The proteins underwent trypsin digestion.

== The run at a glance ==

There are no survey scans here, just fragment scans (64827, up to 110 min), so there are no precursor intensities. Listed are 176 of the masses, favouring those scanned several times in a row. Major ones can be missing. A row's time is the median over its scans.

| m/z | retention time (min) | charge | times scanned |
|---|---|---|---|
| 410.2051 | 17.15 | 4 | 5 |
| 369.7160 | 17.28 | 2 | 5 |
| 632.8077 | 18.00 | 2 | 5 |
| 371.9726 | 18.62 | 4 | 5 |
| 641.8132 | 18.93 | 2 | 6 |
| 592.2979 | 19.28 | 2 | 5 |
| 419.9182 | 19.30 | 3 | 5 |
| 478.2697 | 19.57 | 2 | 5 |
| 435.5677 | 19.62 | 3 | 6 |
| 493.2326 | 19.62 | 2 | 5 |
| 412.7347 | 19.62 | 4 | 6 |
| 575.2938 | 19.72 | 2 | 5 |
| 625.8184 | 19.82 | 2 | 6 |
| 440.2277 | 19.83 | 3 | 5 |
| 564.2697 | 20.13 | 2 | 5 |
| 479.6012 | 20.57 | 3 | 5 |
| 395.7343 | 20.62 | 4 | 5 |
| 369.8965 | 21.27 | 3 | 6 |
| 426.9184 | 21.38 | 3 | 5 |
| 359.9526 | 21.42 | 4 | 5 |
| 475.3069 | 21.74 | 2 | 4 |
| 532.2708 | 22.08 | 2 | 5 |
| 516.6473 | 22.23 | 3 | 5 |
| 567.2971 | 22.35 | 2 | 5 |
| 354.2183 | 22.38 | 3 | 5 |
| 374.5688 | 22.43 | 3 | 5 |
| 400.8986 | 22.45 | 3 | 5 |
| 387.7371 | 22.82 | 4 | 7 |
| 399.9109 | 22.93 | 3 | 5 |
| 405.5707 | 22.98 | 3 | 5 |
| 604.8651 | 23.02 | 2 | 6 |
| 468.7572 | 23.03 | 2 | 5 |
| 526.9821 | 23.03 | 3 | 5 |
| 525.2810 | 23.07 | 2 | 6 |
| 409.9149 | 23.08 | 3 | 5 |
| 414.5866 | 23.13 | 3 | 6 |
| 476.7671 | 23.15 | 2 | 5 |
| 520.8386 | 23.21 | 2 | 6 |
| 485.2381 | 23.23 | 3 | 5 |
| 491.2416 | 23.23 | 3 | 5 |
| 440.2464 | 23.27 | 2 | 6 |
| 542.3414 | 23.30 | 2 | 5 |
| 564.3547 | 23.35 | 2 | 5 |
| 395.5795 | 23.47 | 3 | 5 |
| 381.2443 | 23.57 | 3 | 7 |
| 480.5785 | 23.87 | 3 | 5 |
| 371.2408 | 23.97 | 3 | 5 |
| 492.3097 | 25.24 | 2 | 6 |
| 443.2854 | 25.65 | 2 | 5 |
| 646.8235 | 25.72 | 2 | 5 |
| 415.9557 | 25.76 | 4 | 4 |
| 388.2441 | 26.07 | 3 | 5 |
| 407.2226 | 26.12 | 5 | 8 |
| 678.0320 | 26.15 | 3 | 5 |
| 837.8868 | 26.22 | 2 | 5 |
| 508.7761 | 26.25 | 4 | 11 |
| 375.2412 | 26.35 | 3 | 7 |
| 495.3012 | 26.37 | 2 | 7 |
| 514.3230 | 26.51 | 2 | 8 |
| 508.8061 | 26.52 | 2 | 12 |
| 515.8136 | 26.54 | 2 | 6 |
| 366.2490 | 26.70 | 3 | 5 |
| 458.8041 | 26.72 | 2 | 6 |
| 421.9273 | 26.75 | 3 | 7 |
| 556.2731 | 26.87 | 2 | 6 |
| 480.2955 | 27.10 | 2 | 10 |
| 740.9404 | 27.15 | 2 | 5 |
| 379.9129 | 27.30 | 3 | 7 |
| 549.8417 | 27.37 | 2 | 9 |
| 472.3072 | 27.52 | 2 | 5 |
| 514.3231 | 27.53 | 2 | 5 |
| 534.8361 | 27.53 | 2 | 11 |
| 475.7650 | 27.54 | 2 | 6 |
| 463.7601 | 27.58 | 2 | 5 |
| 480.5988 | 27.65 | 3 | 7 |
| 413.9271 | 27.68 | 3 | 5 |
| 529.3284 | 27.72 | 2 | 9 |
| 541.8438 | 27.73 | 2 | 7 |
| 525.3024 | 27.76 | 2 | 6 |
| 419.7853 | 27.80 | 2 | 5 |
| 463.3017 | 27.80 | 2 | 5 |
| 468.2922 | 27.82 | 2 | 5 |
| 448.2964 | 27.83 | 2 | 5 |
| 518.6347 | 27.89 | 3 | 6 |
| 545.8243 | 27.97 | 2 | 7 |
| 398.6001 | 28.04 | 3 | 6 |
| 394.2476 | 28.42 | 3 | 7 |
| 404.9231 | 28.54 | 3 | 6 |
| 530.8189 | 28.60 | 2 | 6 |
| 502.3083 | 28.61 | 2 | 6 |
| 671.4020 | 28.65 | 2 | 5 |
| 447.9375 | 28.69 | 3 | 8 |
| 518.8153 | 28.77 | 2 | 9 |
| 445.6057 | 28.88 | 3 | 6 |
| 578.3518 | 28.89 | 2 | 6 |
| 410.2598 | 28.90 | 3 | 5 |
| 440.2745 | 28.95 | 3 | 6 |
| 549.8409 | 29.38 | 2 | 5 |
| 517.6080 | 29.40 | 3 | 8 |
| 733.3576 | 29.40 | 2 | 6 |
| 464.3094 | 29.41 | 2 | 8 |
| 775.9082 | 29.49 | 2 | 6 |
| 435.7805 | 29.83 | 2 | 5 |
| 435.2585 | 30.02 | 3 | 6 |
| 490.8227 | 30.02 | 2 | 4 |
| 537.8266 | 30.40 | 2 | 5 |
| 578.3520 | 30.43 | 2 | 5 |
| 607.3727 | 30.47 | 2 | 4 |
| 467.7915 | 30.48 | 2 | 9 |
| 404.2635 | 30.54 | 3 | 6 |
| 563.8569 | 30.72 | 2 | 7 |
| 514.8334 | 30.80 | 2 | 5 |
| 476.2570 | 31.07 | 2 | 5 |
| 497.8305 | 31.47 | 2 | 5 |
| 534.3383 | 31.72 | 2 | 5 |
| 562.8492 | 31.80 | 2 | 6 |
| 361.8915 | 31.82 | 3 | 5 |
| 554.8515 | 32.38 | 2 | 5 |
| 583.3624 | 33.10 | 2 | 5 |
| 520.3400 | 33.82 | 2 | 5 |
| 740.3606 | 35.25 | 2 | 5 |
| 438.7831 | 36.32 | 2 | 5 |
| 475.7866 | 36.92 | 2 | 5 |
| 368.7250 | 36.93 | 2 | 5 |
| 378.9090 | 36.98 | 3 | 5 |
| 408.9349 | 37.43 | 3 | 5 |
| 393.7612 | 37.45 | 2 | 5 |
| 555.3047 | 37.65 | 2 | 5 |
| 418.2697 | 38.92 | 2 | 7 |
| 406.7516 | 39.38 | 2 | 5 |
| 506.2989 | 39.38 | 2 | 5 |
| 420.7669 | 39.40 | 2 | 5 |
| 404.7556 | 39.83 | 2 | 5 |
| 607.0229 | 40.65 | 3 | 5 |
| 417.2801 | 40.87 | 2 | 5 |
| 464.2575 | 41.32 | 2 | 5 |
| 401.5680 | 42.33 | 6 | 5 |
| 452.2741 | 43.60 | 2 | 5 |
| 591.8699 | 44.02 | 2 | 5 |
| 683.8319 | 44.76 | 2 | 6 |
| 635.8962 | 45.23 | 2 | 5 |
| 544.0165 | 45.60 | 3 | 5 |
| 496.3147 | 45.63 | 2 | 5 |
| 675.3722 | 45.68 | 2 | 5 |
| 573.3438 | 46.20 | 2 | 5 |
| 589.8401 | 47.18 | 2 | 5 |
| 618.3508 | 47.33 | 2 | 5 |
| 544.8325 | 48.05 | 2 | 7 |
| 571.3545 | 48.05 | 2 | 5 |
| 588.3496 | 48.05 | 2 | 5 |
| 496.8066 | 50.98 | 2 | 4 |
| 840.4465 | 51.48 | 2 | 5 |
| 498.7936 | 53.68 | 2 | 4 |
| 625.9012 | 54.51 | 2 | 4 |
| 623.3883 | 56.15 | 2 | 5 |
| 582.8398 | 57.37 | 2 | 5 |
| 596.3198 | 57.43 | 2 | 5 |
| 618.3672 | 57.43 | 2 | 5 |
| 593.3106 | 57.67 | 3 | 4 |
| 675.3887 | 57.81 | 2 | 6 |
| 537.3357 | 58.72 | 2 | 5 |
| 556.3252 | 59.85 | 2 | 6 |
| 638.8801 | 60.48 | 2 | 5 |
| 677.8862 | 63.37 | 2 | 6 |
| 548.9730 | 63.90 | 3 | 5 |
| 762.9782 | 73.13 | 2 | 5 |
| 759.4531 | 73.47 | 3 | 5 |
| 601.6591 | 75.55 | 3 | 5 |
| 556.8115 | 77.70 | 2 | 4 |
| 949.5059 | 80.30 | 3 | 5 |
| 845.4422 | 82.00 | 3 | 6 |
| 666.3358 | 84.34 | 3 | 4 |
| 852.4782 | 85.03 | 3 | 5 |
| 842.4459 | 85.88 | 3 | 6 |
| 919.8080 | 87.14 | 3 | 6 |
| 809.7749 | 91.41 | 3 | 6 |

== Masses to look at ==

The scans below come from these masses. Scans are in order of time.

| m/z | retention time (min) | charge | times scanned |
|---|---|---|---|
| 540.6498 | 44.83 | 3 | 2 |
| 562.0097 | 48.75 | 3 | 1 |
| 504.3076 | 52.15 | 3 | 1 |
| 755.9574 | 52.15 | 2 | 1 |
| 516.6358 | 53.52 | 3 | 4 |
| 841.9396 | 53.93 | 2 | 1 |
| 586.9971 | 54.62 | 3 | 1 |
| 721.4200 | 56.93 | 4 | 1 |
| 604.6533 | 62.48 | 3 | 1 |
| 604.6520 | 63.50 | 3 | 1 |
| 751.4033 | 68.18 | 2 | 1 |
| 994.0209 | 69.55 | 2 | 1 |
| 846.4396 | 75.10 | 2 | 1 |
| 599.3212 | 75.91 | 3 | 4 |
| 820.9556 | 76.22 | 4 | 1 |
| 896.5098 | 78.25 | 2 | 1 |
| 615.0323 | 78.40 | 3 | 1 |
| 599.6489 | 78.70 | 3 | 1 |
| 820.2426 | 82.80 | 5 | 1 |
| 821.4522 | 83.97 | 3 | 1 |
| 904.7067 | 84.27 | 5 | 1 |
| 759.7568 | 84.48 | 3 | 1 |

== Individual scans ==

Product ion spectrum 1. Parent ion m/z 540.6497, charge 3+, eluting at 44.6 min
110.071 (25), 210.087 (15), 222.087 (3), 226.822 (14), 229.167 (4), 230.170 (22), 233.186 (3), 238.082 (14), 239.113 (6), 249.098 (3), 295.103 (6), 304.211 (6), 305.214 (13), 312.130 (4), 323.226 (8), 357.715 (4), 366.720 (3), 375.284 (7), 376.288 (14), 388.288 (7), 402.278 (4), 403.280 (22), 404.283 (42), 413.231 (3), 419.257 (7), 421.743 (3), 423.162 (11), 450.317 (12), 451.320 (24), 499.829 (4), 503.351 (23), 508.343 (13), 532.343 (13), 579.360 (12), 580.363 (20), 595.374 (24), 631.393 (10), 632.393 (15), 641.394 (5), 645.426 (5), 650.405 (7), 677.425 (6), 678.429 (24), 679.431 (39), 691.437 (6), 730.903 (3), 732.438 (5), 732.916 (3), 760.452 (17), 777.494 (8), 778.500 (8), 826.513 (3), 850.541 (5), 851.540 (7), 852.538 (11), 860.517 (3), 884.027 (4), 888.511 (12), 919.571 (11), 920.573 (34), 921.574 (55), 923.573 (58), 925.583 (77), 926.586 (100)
Top hit: [+304.2071]-NLIDQHSGK[+304.2071] 0.99
What each peak is: 110.071 is immonium H, 305.214 is cleaved tag, 357.715 is y4-18(2+), 366.720 is y4(2+), 419.257 is b1, 421.743 is y5-18(2+), 451.320 is y1, 508.343 is y2, 532.343 is b2, 595.374 is y3, 645.426 is b3, 732.438 is y4, 760.452 is b4, 860.517 is a5, 888.511 is b5

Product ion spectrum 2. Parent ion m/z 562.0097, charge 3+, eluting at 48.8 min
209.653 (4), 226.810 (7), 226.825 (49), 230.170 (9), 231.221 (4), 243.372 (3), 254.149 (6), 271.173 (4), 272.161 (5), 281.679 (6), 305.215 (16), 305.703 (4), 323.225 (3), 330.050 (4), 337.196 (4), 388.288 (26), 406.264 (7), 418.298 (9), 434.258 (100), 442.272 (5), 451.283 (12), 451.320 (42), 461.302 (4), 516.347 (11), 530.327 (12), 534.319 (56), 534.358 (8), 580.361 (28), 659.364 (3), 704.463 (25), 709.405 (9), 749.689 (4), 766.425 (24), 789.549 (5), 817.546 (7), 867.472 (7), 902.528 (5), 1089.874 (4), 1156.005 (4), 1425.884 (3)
Top hit: K[+304.2071]TLGLTGEEK[+304.2071] 0.80; else [+304.2071]-KTLGLTGEEK[+304.2071] 0.15
Localization is not certain.
What each peak is (best match): 254.149 is internal-TLG-18, 272.161 is internal-TLG, 281.679 is y2-18(2+), 305.215 is cleaved tag, 451.283 is b6-17(2+), 451.320 is y1, 516.347 is b2-18, 534.358 is b2, 580.361 is y2, 704.463 is b4, 709.405 is y3, 766.425 is y4, 789.549 is a5, 817.546 is b5, 867.472 is y5

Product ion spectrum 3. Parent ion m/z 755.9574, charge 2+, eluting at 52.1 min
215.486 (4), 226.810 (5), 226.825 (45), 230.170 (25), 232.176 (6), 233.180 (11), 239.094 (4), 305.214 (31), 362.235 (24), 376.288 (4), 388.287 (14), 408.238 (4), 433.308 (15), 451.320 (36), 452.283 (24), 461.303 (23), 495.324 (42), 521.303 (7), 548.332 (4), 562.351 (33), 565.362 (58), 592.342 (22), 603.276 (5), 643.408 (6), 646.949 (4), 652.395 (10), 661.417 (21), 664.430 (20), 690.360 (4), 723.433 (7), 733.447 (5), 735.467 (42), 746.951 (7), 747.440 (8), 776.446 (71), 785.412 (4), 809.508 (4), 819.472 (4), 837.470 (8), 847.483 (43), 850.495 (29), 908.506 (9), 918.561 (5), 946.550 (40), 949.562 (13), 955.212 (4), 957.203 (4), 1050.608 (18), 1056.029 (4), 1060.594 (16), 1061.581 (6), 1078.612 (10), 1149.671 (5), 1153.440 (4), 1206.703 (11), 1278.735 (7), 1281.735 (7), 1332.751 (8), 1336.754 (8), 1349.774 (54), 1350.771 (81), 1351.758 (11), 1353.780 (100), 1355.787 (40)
Top hit: [+304.2071]-GVTVDAVNK[+304.2071] 0.99
What each peak is: 305.214 is cleaved tag, 362.235 is b1, 433.308 is a2, 451.320 is y1, 461.303 is b2, 548.332 is y2-17, 562.351 is b3, 565.362 is y2, 643.408 is b4-18, 661.417 is b4, 664.430 is y3, 735.467 is y4, 746.951 is prec-18(2+), 747.440 is prec-17(2+), 776.446 is b5, 847.483 is b6, 850.495 is y5, 918.561 is a7, 946.550 is b7, 949.562 is y6, 1050.608 is y7, 1060.594 is b8, 1149.671 is y8

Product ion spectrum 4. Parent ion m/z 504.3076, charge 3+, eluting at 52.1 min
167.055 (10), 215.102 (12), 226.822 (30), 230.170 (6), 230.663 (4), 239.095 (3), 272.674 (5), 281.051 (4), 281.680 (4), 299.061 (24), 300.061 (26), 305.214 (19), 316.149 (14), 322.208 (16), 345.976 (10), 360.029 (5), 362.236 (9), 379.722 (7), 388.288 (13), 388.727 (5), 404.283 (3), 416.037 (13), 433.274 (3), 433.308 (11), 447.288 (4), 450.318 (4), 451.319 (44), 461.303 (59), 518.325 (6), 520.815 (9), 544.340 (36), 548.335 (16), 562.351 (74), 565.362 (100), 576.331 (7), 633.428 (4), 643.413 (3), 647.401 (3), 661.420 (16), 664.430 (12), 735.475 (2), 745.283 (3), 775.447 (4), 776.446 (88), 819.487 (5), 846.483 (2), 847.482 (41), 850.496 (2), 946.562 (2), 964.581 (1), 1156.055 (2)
Same neutral mass as scan 3, at another charge and at about the same time. The peaks in common include scan 3's b3, b4, b5, b6, y1, y2, y3 and y5.
Top hit: [+304.2071]-GVTVDAVNK[+304.2071] 0.99
What each peak is: 215.102 is internal-VD, 305.214 is cleaved tag, 316.149 is internal-TVD, 362.236 is b1, 433.308 is a2, 451.319 is y1, 461.303 is b2, 544.340 is b3-18, 548.335 is y2-17, 562.351 is b3, 565.362 is y2, 633.428 is a4, 643.413 is b4-18, 647.401 is y3-17, 661.420 is b4, 664.430 is y3, 776.446 is b5, 819.487 is a6, 847.482 is b6, 850.496 is y5

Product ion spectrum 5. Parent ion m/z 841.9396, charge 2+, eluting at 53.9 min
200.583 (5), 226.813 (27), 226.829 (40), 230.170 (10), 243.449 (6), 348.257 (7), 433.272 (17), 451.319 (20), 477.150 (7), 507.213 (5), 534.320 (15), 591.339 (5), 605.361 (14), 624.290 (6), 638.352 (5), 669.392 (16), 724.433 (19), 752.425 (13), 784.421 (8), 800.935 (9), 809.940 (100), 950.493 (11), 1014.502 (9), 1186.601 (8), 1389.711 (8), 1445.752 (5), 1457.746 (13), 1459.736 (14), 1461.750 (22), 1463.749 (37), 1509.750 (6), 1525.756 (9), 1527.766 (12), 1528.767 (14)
Top hit: [+304.2071]-QTAFM[+15.9949]DSMK[+304.2071] 0.99
What each peak is: 433.272 is b1, 451.319 is y1, 534.320 is b2, 605.361 is b3, 669.392 is y3, 724.433 is a4, 752.425 is b4, 784.421 is y4, 809.940 is prec-64(2+), 950.493 is b6-64

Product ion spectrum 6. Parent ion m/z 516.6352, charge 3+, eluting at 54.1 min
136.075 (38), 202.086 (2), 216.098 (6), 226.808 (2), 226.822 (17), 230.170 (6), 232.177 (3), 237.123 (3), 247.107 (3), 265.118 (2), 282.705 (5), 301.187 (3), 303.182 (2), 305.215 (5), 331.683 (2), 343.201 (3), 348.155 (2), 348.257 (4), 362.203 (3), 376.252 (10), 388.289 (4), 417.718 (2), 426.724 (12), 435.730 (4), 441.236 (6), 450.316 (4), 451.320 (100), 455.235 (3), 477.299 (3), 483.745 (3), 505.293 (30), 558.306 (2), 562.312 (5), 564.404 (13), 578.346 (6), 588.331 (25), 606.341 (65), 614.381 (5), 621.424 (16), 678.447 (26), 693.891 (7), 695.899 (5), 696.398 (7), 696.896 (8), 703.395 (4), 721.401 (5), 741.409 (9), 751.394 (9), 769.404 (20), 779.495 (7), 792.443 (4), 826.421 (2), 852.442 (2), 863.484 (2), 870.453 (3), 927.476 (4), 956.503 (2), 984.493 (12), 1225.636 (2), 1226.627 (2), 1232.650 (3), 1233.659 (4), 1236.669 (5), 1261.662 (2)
Top hit: [+304.2071]-AETYTGGLK[+304.2071] 0.99
What each peak is: 136.075 is immonium Y, 216.098 is internal-TGG, 237.123 is internal-TY-28, 247.107 is internal-TY-18, 265.118 is internal-TY, 282.705 is y2(2+), 305.215 is cleaved tag, 348.257 is a1, 376.252 is b1, 451.320 is y1, 477.299 is a2, 505.293 is b2, 564.404 is y2, 578.346 is a3, 588.331 is b3-18, 606.341 is b3, 621.424 is y3, 678.447 is y4, 741.409 is a4, 751.394 is b4-18, 769.404 is b4, 779.495 is y5, 852.442 is b5-18, 870.453 is b5, 927.476 is b6, 956.503 is a7, 984.493 is b7

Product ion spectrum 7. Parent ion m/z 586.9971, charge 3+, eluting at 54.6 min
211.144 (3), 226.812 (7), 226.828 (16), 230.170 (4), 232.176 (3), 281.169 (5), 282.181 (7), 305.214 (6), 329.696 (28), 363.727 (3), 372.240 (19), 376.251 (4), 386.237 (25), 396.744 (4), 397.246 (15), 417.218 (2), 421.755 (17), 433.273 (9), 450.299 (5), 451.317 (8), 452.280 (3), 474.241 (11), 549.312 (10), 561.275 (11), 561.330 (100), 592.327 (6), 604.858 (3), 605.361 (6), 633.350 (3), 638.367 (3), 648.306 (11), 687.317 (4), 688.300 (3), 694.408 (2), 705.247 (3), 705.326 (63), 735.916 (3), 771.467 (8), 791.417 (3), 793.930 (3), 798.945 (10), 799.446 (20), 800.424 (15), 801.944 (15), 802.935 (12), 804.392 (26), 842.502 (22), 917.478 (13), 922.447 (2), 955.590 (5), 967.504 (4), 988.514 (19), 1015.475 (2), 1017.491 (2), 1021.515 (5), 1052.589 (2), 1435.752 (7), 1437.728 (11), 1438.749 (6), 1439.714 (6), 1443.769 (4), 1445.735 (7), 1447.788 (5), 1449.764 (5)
Top hit: [+304.2071]-AGQPIALVGSSGGQGR 0.99
What each peak is: 211.144 is internal-PI, 282.181 is internal-PIA, 305.214 is cleaved tag, 376.251 is b1, 417.218 is y4, 433.273 is b2, 474.241 is y5, 561.275 is y6, 561.330 is b3, 648.306 is y7, 687.317 is y8-18, 688.300 is y8-17, 705.326 is y8, 771.467 is b5, 804.392 is y9, 842.502 is b6, 917.478 is y10, 955.590 is b7, 988.514 is y11

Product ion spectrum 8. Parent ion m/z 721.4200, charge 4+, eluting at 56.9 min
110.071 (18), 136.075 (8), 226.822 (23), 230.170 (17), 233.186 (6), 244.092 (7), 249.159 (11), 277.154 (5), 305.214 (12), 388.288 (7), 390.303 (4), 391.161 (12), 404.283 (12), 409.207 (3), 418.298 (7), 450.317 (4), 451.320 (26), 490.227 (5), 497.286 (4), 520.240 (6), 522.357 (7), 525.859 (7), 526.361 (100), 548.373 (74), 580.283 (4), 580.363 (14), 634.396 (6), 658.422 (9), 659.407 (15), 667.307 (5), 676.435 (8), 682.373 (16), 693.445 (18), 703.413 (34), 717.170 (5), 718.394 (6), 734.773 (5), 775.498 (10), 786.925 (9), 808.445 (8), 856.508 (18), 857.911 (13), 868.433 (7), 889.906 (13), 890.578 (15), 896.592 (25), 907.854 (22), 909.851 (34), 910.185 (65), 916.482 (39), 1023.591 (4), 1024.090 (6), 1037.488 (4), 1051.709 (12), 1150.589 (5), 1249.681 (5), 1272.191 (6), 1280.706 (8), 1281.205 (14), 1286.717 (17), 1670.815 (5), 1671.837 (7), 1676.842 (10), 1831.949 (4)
Top hit: [+304.2071]-VYDGESLK[+304.2071]DTDPK[+304.2071]AK[+304.2071] 0.99
What each peak is: 136.075 is immonium Y, 305.214 is cleaved tag, 404.283 is b1, 451.320 is y1, 522.357 is y2, 526.361 is y4(2+), 634.396 is y6(2+), 682.373 is b3, 717.170 is prec-17(4+), 808.445 is b9(2+), 868.433 is b5, 916.482 is b11(2+), 1051.709 is y4, 1831.949 is b11

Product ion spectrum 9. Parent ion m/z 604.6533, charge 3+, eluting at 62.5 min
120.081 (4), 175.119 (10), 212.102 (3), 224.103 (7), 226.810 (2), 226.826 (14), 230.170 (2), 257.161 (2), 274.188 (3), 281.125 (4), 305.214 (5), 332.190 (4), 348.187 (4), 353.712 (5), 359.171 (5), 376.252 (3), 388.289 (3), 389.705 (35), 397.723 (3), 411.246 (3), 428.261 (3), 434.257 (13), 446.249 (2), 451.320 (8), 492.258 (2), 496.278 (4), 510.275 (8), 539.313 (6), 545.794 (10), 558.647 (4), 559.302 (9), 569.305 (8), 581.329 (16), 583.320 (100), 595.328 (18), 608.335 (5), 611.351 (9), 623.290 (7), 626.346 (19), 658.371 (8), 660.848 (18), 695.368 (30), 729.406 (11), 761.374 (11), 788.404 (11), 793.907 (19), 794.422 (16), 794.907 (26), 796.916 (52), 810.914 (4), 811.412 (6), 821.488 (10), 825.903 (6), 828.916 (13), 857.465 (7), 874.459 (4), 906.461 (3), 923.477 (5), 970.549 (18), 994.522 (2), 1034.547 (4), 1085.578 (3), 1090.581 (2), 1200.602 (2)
Top hit: [+304.2071]-SRDDLQAVMAM[+15.9949]VR 0.98
What each peak is: 175.119 is y1, 257.161 is y2-17, 274.188 is y2, 305.214 is cleaved tag, 332.190 is b3(2+), 389.705 is b4(2+), 428.261 is y4-64, 446.249 is b5(2+), 492.258 is y4, 510.275 is b6(2+), 545.794 is b7(2+), 559.302 is y5-64, 583.320 is prec-64(3+), 595.328 is b8(2+), 658.371 is y6-64, 660.848 is b9(2+), 729.406 is y7-64, 761.374 is b4-17, 857.465 is y8-64, 874.459 is b5-17, 970.549 is y9-64, 1034.547 is y9, 1085.578 is y10-64, 1090.581 is b7, 1200.602 is y11-64

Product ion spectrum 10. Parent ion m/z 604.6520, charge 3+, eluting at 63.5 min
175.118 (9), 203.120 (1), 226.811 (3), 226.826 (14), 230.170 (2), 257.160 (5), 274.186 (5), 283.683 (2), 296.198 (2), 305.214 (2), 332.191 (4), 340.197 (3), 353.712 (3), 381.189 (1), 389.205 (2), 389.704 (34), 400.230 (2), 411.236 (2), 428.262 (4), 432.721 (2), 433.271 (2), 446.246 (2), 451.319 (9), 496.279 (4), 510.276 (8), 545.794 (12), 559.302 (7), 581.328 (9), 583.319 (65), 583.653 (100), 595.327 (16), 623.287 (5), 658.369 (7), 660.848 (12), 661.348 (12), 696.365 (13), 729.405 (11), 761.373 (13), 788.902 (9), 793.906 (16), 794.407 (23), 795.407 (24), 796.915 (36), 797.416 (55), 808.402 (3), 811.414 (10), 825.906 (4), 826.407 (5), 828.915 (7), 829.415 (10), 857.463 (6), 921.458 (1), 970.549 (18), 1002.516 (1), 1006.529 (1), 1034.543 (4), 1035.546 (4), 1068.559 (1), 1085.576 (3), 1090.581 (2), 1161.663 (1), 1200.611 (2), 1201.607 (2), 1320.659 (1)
The same precursor as scan 9. Shared peaks include scan 9's b6(2+), b7, b7(2+), b8(2+), b9(2+), y1, y2 and y9.
Top hit: [+304.2071]-SRDDLQAVMAM[+15.9949]VR 0.90; else [+304.2071]-SRDDLQAVM[+15.9949]AMVR 0.05
Localization is not certain.
What each peak is (best match): 175.118 is y1, 257.160 is y2-17, 274.186 is y2, 305.214 is cleaved tag, 332.191 is b3(2+), 381.189 is b4-17(2+), 389.704 is b4(2+), 428.262 is y4-64, 446.246 is b5(2+), 510.276 is b6(2+), 545.794 is b7(2+), 559.302 is y5-64, 583.319 is prec-64(3+), 583.653 is prec-64(3+) iso1, 595.327 is b8(2+), 658.369 is y6-64, 660.848 is b9(2+), 661.348 is b9(2+) iso1, 696.365 is b10(2+), 729.405 is y7-64, 761.373 is b4-17, 857.463 is y8-64, 921.458 is y8, 970.549 is y9-64, 1002.516 is b6-17, 1034.543 is y9, 1035.546 is y9 iso1, 1085.576 is y10-64, 1090.581 is b7, 1200.611 is y11-64, 1201.607 is y11-64 iso1

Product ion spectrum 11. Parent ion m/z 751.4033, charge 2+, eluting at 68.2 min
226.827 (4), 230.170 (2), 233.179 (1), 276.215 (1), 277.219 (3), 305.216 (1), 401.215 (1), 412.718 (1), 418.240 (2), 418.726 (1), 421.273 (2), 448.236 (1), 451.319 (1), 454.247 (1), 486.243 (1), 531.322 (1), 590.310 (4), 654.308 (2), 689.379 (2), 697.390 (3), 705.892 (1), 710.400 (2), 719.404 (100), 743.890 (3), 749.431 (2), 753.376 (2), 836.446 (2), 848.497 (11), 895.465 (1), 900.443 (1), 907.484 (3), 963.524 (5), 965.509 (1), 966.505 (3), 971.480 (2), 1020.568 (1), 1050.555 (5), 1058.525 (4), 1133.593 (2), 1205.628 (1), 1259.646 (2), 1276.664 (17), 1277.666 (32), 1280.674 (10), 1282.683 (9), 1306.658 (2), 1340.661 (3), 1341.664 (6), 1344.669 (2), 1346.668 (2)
Top hit: [+304.2071]-M[+15.9949]SDVFALSVGR 0.90
What each peak is: 305.216 is cleaved tag, 401.215 is y4-17, 418.240 is y4, 531.322 is y5, 590.310 is b3-64, 654.308 is b3, 689.379 is b4-64, 719.404 is prec-64(2+), 749.431 is y7, 753.376 is b4, 836.446 is b5-64, 848.497 is y8, 900.443 is b5, 907.484 is b6-64, 963.524 is y9, 971.480 is b6, 1020.568 is b7-64, 1050.555 is y10

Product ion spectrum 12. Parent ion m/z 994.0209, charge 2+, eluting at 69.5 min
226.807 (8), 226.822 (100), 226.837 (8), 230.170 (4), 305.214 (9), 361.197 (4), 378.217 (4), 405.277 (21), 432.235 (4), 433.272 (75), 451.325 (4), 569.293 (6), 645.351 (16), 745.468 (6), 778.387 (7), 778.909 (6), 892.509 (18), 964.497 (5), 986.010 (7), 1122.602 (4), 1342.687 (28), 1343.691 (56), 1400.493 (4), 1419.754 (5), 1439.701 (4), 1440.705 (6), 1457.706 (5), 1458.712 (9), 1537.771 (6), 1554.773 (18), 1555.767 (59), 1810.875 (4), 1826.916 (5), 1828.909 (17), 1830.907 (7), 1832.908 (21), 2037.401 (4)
Top hit: [+304.2071]-QPN[+0.9840]GYTEPLLHAWR 0.99
What each peak is: 305.214 is cleaved tag, 361.197 is y2, 405.277 is a1, 432.235 is y3, 433.272 is b1, 569.293 is y4, 645.351 is b3, 892.509 is y7, 1122.602 is y9, 1342.687 is y11, 1439.701 is y12-18, 1440.705 is y12-18 iso1, 1457.706 is y12, 1554.773 is y13

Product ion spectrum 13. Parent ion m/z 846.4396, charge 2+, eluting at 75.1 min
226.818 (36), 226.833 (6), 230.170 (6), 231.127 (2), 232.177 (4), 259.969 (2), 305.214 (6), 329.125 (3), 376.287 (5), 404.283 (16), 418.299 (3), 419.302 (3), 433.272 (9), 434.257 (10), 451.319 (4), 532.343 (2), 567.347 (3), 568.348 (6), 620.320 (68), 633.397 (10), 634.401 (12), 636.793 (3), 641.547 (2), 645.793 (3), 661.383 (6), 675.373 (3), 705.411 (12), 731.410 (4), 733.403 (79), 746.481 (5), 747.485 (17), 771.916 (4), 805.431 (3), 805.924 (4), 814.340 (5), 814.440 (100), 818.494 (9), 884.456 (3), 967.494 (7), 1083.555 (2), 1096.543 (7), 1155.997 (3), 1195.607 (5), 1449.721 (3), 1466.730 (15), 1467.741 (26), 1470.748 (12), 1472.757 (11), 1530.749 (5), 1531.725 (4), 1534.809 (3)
Top hit: [+304.2071]-QVEM[+15.9949]QFSSFLR 0.50
What each peak is: 305.214 is cleaved tag, 433.272 is b1, 532.343 is b2, 633.397 is a3, 661.383 is b3, 814.440 is prec-64(2+), 884.456 is y7, 967.494 is y8-64, 1083.555 is b6, 1096.543 is y9-64, 1195.607 is y10-64

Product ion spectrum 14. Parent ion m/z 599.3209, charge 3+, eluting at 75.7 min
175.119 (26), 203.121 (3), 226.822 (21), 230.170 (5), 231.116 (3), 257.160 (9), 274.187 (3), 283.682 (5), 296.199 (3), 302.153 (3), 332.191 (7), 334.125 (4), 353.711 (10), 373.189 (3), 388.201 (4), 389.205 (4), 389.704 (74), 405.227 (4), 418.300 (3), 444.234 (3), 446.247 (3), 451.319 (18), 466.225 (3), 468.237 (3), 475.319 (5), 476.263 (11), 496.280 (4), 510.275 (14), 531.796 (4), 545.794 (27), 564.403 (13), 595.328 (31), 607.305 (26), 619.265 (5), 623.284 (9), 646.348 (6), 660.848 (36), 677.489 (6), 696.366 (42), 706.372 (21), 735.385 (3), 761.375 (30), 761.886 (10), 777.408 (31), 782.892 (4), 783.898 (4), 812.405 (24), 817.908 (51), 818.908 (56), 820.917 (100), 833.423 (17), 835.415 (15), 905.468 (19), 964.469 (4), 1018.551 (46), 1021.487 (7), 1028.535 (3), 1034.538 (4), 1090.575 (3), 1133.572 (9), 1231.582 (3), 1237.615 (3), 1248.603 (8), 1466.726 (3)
Relative to scan 10, this peptide measures about 15.99 Da lighter. The peaks in common include scan 10's b6(2+), b7, b7(2+), b8(2+), b9(2+), b10(2+), y1 and y2. Moved by the same mass: scan 10's y8 to 905.468, y9 to 1018.551.
Top hit: [+304.2071]-SRDDLQAVMAMVR 0.99
What each peak is: 175.119 is y1, 203.121 is internal-VM-28, 231.116 is internal-VM, 257.160 is y2-17, 274.187 is y2, 302.153 is internal-AVM, 332.191 is b3(2+), 334.125 is internal-MAM, 373.189 is internal-AVMA, 388.201 is y3-17, 389.205 is y7(2+), 389.704 is b4(2+), 405.227 is y3, 446.247 is b5(2+), 476.263 is y4, 510.275 is b6(2+), 545.794 is b7(2+), 595.328 is b8(2+), 607.305 is y5, 646.348 is b3-17, 660.848 is b9(2+), 696.366 is b10(2+), 706.372 is y6, 761.375 is b4-17, 761.886 is b11(2+), 777.408 is y7, 905.468 is y8, 1018.551 is y9, 1090.575 is b7, 1133.572 is y10, 1231.582 is y11-17, 1248.603 is y11

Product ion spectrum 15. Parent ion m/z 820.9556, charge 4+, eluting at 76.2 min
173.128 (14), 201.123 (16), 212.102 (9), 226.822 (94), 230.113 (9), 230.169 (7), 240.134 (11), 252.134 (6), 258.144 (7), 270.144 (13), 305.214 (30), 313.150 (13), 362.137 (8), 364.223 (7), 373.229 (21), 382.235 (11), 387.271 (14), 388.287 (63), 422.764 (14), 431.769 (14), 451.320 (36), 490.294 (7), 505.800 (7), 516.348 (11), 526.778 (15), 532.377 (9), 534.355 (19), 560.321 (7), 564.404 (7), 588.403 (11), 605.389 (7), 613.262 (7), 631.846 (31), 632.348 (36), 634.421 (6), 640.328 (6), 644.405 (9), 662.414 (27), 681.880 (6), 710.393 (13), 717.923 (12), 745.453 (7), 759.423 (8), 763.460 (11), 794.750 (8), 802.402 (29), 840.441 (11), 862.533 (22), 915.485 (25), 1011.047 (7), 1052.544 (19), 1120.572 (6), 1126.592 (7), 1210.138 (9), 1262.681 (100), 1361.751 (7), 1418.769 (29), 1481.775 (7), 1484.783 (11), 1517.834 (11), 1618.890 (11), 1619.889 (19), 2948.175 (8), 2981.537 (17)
Top hit: VTGATK[+304.2071]PATMETGLTVGVPLHINEGDVLR 0.90
What each peak is: 173.128 is a2, 201.123 is b2, 212.102 is internal-TGA-18, 230.113 is internal-TGA, 240.134 is b3-18, 252.134 is internal-PAT-18, 258.144 is b3, 270.144 is internal-PAT, 305.214 is cleaved tag, 362.137 is internal-TME, 387.271 is y3, 422.764 is b6-18(2+), 431.769 is b6(2+), 526.778 is y9(2+), 605.389 is internal-ATK[+304.2071], 631.846 is y11(2+), 632.348 is y11(2+) iso1, 662.414 is internal-GATK[+304.2071], 759.423 is y14(2+), 802.402 is y7, 862.533 is b6, 915.485 is y8, 1052.544 is y9, 1210.138 is y23(2+), 1262.681 is y11, 1361.751 is y12, 1418.769 is y13, 1517.834 is y14, 1618.890 is y15, 1619.889 is y15 iso1

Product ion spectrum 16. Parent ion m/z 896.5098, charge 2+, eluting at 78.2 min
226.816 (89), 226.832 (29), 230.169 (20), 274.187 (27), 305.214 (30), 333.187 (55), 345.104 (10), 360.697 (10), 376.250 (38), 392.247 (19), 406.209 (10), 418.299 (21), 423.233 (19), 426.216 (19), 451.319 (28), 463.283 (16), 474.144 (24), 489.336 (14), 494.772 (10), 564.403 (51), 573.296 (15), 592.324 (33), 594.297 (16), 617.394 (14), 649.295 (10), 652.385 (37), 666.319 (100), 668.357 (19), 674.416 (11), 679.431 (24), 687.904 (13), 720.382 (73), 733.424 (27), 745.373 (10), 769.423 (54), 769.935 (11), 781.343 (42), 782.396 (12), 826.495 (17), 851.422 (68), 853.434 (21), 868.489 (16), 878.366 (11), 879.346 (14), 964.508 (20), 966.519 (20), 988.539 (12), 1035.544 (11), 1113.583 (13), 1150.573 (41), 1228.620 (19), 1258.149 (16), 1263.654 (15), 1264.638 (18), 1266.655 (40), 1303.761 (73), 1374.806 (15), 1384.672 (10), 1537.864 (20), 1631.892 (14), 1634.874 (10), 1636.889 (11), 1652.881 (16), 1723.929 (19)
Top hit: [+304.2071]-AYENALFN[+0.9840]LK[+304.2071] 0.99
What each peak is: 305.214 is cleaved tag, 376.250 is b1, 451.319 is y1, 564.403 is y2, 668.357 is b3, 679.431 is y3, 782.396 is b4, 826.495 is y4, 853.434 is b5, 966.519 is b6, 1113.583 is b7, 1228.620 is b8

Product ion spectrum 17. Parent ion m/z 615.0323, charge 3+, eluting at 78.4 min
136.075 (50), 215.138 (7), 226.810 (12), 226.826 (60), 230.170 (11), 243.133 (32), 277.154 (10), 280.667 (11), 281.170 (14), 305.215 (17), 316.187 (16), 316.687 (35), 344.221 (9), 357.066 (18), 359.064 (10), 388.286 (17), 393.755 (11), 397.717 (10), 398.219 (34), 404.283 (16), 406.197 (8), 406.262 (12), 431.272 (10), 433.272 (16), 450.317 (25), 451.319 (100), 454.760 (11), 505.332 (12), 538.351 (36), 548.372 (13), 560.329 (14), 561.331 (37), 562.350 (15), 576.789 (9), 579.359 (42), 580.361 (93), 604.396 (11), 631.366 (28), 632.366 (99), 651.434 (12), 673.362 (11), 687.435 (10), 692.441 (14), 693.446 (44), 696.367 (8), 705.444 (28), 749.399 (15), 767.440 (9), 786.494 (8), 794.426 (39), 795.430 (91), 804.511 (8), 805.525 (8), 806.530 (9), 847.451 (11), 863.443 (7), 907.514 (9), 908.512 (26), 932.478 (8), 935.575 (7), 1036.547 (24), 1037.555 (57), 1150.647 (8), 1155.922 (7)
Top hit: [+304.2071]-QQAYLELIEK[+304.2071] 0.99
What each peak is: 136.075 is immonium Y, 215.138 is internal-LE-28, 243.133 is internal-LE, 277.154 is internal-YL, 305.215 is cleaved tag, 406.197 is internal-YLE, 433.272 is b1, 451.319 is y1, 561.331 is b2, 562.350 is y2-18, 580.361 is y2, 632.366 is b3, 693.446 is y3, 767.440 is a4, 795.430 is b4, 806.530 is y4, 908.512 is b5, 935.575 is y5, 1037.555 is b6, 1150.647 is b7
Probable co-eluting peptide: [+304.2071]-SVLTVGEEALSK[+304.2071], charge 3, m/z 614.37; its peaks: 538.351 is y2, 604.396 is b3, 651.434 is y3, 705.444 is b4, 804.511 is b5

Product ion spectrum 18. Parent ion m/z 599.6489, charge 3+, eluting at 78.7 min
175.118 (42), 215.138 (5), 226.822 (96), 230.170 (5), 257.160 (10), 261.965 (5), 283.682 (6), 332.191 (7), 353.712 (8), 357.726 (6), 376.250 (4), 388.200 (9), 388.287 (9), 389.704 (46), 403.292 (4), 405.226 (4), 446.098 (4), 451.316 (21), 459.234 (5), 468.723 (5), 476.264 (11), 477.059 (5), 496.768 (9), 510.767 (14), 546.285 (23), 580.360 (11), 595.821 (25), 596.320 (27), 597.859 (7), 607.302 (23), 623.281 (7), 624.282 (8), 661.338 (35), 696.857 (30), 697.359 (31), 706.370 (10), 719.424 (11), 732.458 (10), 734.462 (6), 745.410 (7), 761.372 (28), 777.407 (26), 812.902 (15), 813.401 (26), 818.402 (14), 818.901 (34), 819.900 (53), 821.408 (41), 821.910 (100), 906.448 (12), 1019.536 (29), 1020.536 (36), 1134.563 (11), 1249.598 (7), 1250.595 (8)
Relative to scan 14, the neutral mass is about 0.98 Da heavier. The peaks in common include scan 14's b3(2+), b4(2+), y1, y3, y4, y5, y6 and y7. Shifted by that mass, divided by the ion's charge: scan 14's b6(2+) to 510.767, b7(2+) to 546.285, b8(2+) to 595.821, b9(2+) to 661.338, b10(2+) to 696.857.
Top hit: [+304.2071]-SRDDLQ[+0.9840]AVMAMVR 0.99
What each peak is: 175.118 is y1, 257.160 is y2-17, 332.191 is b3(2+), 388.200 is y3-17, 389.704 is b4(2+), 405.226 is y3, 459.234 is y4-17, 476.264 is y4, 510.767 is b6(2+), 546.285 is b7(2+), 595.821 is b8(2+), 596.320 is b8(2+) iso1, 607.302 is y5, 661.338 is b9(2+), 696.857 is b10(2+), 697.359 is b10(2+) iso1, 706.370 is y6, 761.372 is b4-17, 777.407 is y7, 906.448 is y8, 1019.536 is y9, 1020.536 is b6, 1134.563 is y10, 1249.598 is y11, 1250.595 is y11 iso1

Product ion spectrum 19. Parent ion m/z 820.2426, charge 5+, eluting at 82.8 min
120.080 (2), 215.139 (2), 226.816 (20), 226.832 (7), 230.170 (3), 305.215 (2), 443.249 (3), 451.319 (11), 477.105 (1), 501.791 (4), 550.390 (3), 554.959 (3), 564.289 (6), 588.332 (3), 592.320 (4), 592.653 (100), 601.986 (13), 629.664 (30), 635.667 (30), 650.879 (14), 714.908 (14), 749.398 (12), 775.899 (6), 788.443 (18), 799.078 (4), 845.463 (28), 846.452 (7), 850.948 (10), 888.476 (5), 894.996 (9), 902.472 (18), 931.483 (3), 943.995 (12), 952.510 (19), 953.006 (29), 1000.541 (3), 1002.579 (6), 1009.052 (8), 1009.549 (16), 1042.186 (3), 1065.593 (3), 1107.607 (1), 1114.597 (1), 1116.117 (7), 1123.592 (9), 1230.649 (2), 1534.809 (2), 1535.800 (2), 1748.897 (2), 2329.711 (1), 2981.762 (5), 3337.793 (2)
Top hit: [+304.2071]-ELEETIRPYNM[+15.9949]GITLLDVNFQAARPPEEVK[+304.2071] 0.90
What each peak is: 120.080 is immonium F, 305.215 is cleaved tag, 443.249 is internal-TLLD, 451.319 is y1, 501.791 is y6(2+), 550.390 is y2, 588.332 is b7(2+), 650.879 is y9(2+), 714.908 is y10(2+), 788.443 is y11(2+), 845.463 is y12(2+), 894.996 is y13(2+), 943.995 is y14-17(2+), 952.510 is y14(2+), 953.006 is y14(2+) iso1, 1000.541 is y15-17(2+), 1002.579 is y6, 1009.052 is y15(2+), 1009.549 is y15(2+) iso1, 1065.593 is y16(2+), 1107.607 is y17-17(2+), 1116.117 is y17(2+)

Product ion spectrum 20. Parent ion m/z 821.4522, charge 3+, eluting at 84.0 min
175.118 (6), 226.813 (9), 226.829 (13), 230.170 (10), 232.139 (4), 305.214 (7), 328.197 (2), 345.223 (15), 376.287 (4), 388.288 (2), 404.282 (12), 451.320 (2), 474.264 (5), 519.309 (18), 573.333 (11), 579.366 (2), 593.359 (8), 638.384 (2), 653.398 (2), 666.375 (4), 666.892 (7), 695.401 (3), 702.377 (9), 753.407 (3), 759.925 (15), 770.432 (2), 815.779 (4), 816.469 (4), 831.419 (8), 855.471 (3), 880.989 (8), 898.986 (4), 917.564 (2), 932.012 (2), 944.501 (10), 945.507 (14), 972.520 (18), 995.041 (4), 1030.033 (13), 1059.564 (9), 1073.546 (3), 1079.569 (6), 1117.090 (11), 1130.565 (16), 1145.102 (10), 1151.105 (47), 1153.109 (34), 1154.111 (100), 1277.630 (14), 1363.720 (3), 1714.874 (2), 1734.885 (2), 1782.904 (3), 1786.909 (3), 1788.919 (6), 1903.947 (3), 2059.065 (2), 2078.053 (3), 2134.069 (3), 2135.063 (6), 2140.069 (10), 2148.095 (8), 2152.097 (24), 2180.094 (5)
Top hit: [+304.2071]-VDFSK[+304.2071]FGEIEEVELGR 0.99
What each peak is: 175.118 is y1, 232.139 is y2, 305.214 is cleaved tag, 328.197 is y3-17, 345.223 is y3, 376.287 is a1, 404.282 is b1, 474.264 is y4, 519.309 is b2, 573.333 is y5, 593.359 is b5(2+), 638.384 is a3, 666.375 is b3, 666.892 is b6(2+), 695.401 is b7(2+), 702.377 is y6, 753.407 is b4, 759.925 is b8(2+), 815.779 is prec-17(3+), 816.469 is b9(2+), 831.419 is y7, 855.471 is y12(2+), 880.989 is b10(2+), 898.986 is y13(2+), 944.501 is y8, 945.507 is b11(2+), 972.520 is y14(2+), 995.041 is b12(2+), 1030.033 is y15(2+), 1059.564 is b13(2+), 1073.546 is y9, 1130.565 is y10, 1277.630 is y11, 2059.065 is y15

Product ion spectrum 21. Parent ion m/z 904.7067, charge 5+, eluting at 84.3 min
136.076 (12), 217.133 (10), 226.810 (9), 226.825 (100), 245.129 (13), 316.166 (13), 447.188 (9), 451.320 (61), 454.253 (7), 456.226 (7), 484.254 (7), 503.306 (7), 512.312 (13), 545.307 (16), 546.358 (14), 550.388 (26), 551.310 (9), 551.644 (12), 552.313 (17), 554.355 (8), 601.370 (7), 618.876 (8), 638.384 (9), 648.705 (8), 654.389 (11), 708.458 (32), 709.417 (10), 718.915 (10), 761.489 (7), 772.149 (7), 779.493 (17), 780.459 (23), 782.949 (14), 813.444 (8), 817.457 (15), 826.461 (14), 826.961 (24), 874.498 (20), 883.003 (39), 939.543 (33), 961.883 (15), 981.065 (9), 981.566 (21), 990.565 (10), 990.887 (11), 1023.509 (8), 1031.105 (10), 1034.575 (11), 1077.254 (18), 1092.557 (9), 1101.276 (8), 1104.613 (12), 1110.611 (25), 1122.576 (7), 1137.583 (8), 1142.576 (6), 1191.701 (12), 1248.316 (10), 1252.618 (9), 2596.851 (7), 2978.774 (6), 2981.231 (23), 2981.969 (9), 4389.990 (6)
Top hit: [+304.2071]-VGDK[+304.2071]VEAEQSLITVEGDK[+304.2071]ASMEVPAPFAGTVK[+304.2071] 0.99
What each peak is: 217.133 is internal-PF-28, 245.129 is internal-PF, 316.166 is internal-APF, 447.188 is internal-SMEV, 451.320 is y1, 484.254 is internal-PAPFA, 503.306 is y7-18(2+), 512.312 is y7(2+), 550.388 is y2, 554.355 is b5(2+), 618.876 is b6(2+), 654.389 is b7(2+), 708.458 is y4, 718.915 is b8(2+), 761.489 is y5-18, 779.493 is y5, 782.949 is b9(2+), 817.457 is b10-18(2+), 826.461 is b10(2+), 826.961 is b10(2+) iso1, 874.498 is b11-17(2+), 883.003 is b11(2+), 939.543 is b12(2+), 981.065 is b13-18(2+), 990.565 is b20(3+), 1077.254 is b22(3+), 1191.701 is y9

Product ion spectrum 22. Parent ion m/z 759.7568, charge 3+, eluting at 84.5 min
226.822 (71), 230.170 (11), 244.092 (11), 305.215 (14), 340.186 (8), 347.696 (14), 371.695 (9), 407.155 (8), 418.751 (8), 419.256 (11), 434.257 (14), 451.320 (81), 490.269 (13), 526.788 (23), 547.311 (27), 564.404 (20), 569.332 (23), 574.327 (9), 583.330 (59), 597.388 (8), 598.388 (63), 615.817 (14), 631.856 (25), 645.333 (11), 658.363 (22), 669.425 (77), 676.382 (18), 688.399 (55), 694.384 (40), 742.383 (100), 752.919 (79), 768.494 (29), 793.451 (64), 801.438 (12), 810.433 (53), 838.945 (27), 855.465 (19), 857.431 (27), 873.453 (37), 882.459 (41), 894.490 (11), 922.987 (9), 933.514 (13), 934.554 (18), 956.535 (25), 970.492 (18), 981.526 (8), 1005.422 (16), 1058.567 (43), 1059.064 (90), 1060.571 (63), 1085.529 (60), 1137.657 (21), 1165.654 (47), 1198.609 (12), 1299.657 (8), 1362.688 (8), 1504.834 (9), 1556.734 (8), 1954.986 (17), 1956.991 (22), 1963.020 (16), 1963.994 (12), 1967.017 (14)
Top hit: [+304.2071]-EIEFASLNIPASDIK[+304.2071] + a sodium ion in place of a proton (+21.982 Da) (site open) 0.90
What each peak is: 305.215 is cleaved tag, 434.257 is b1, 451.320 is y1, 564.404 is y2, 583.330 is y8-18(2+), 676.382 is b3, 894.490 is b5, 956.535 is y6, 981.526 is b6, 1165.654 is y8-18

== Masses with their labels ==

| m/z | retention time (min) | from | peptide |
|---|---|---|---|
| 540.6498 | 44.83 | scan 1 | [+304.2071]-NLIDQHSGK[+304.2071] |
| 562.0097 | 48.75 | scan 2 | K[+304.2071]TLGLTGEEK[+304.2071] (site uncertain) |
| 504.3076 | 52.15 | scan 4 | [+304.2071]-GVTVDAVNK[+304.2071] |
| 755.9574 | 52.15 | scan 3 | [+304.2071]-GVTVDAVNK[+304.2071] |
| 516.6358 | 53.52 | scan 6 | [+304.2071]-AETYTGGLK[+304.2071] |
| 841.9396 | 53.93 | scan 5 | [+304.2071]-QTAFM[+15.9949]DSMK[+304.2071] |
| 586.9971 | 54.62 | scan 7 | [+304.2071]-AGQPIALVGSSGGQGR |
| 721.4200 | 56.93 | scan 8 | [+304.2071]-VYDGESLK[+304.2071]DTDPK[+304.2071]AK[+304.2071] |
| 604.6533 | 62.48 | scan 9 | [+304.2071]-SRDDLQAVMAM[+15.9949]VR |
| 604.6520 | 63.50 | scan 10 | [+304.2071]-SRDDLQAVMAM[+15.9949]VR (site uncertain) |
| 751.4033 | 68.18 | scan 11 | [+304.2071]-M[+15.9949]SDVFALSVGR |
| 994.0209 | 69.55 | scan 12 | [+304.2071]-QPN[+0.9840]GYTEPLLHAWR |
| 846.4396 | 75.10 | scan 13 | [+304.2071]-QVEM[+15.9949]QFSSFLR (uncertain) |
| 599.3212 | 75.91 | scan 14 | [+304.2071]-SRDDLQAVMAMVR |
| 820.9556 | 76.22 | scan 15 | VTGATK[+304.2071]PATMETGLTVGVPLHINEGDVLR |
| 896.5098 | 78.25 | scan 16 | [+304.2071]-AYENALFN[+0.9840]LK[+304.2071] |
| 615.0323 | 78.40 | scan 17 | [+304.2071]-QQAYLELIEK[+304.2071] |
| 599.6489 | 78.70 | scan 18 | [+304.2071]-SRDDLQ[+0.9840]AVMAMVR |
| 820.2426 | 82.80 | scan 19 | [+304.2071]-ELEETIRPYNM[+15.9949]GITLLDVNFQAARPPEEVK[+304.2071] |
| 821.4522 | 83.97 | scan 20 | [+304.2071]-VDFSK[+304.2071]FGEIEEVELGR |
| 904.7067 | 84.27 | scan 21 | [+304.2071]-VGDK[+304.2071]VEAEQSLITVEGDK[+304.2071]ASMEVPAPFAGTVK[+304.2071] |
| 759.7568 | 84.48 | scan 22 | [+304.2071]-EIEFASLNIPASDIK[+304.2071] plus a sodium ion in place of a proton (+21.982 Da), site not determined |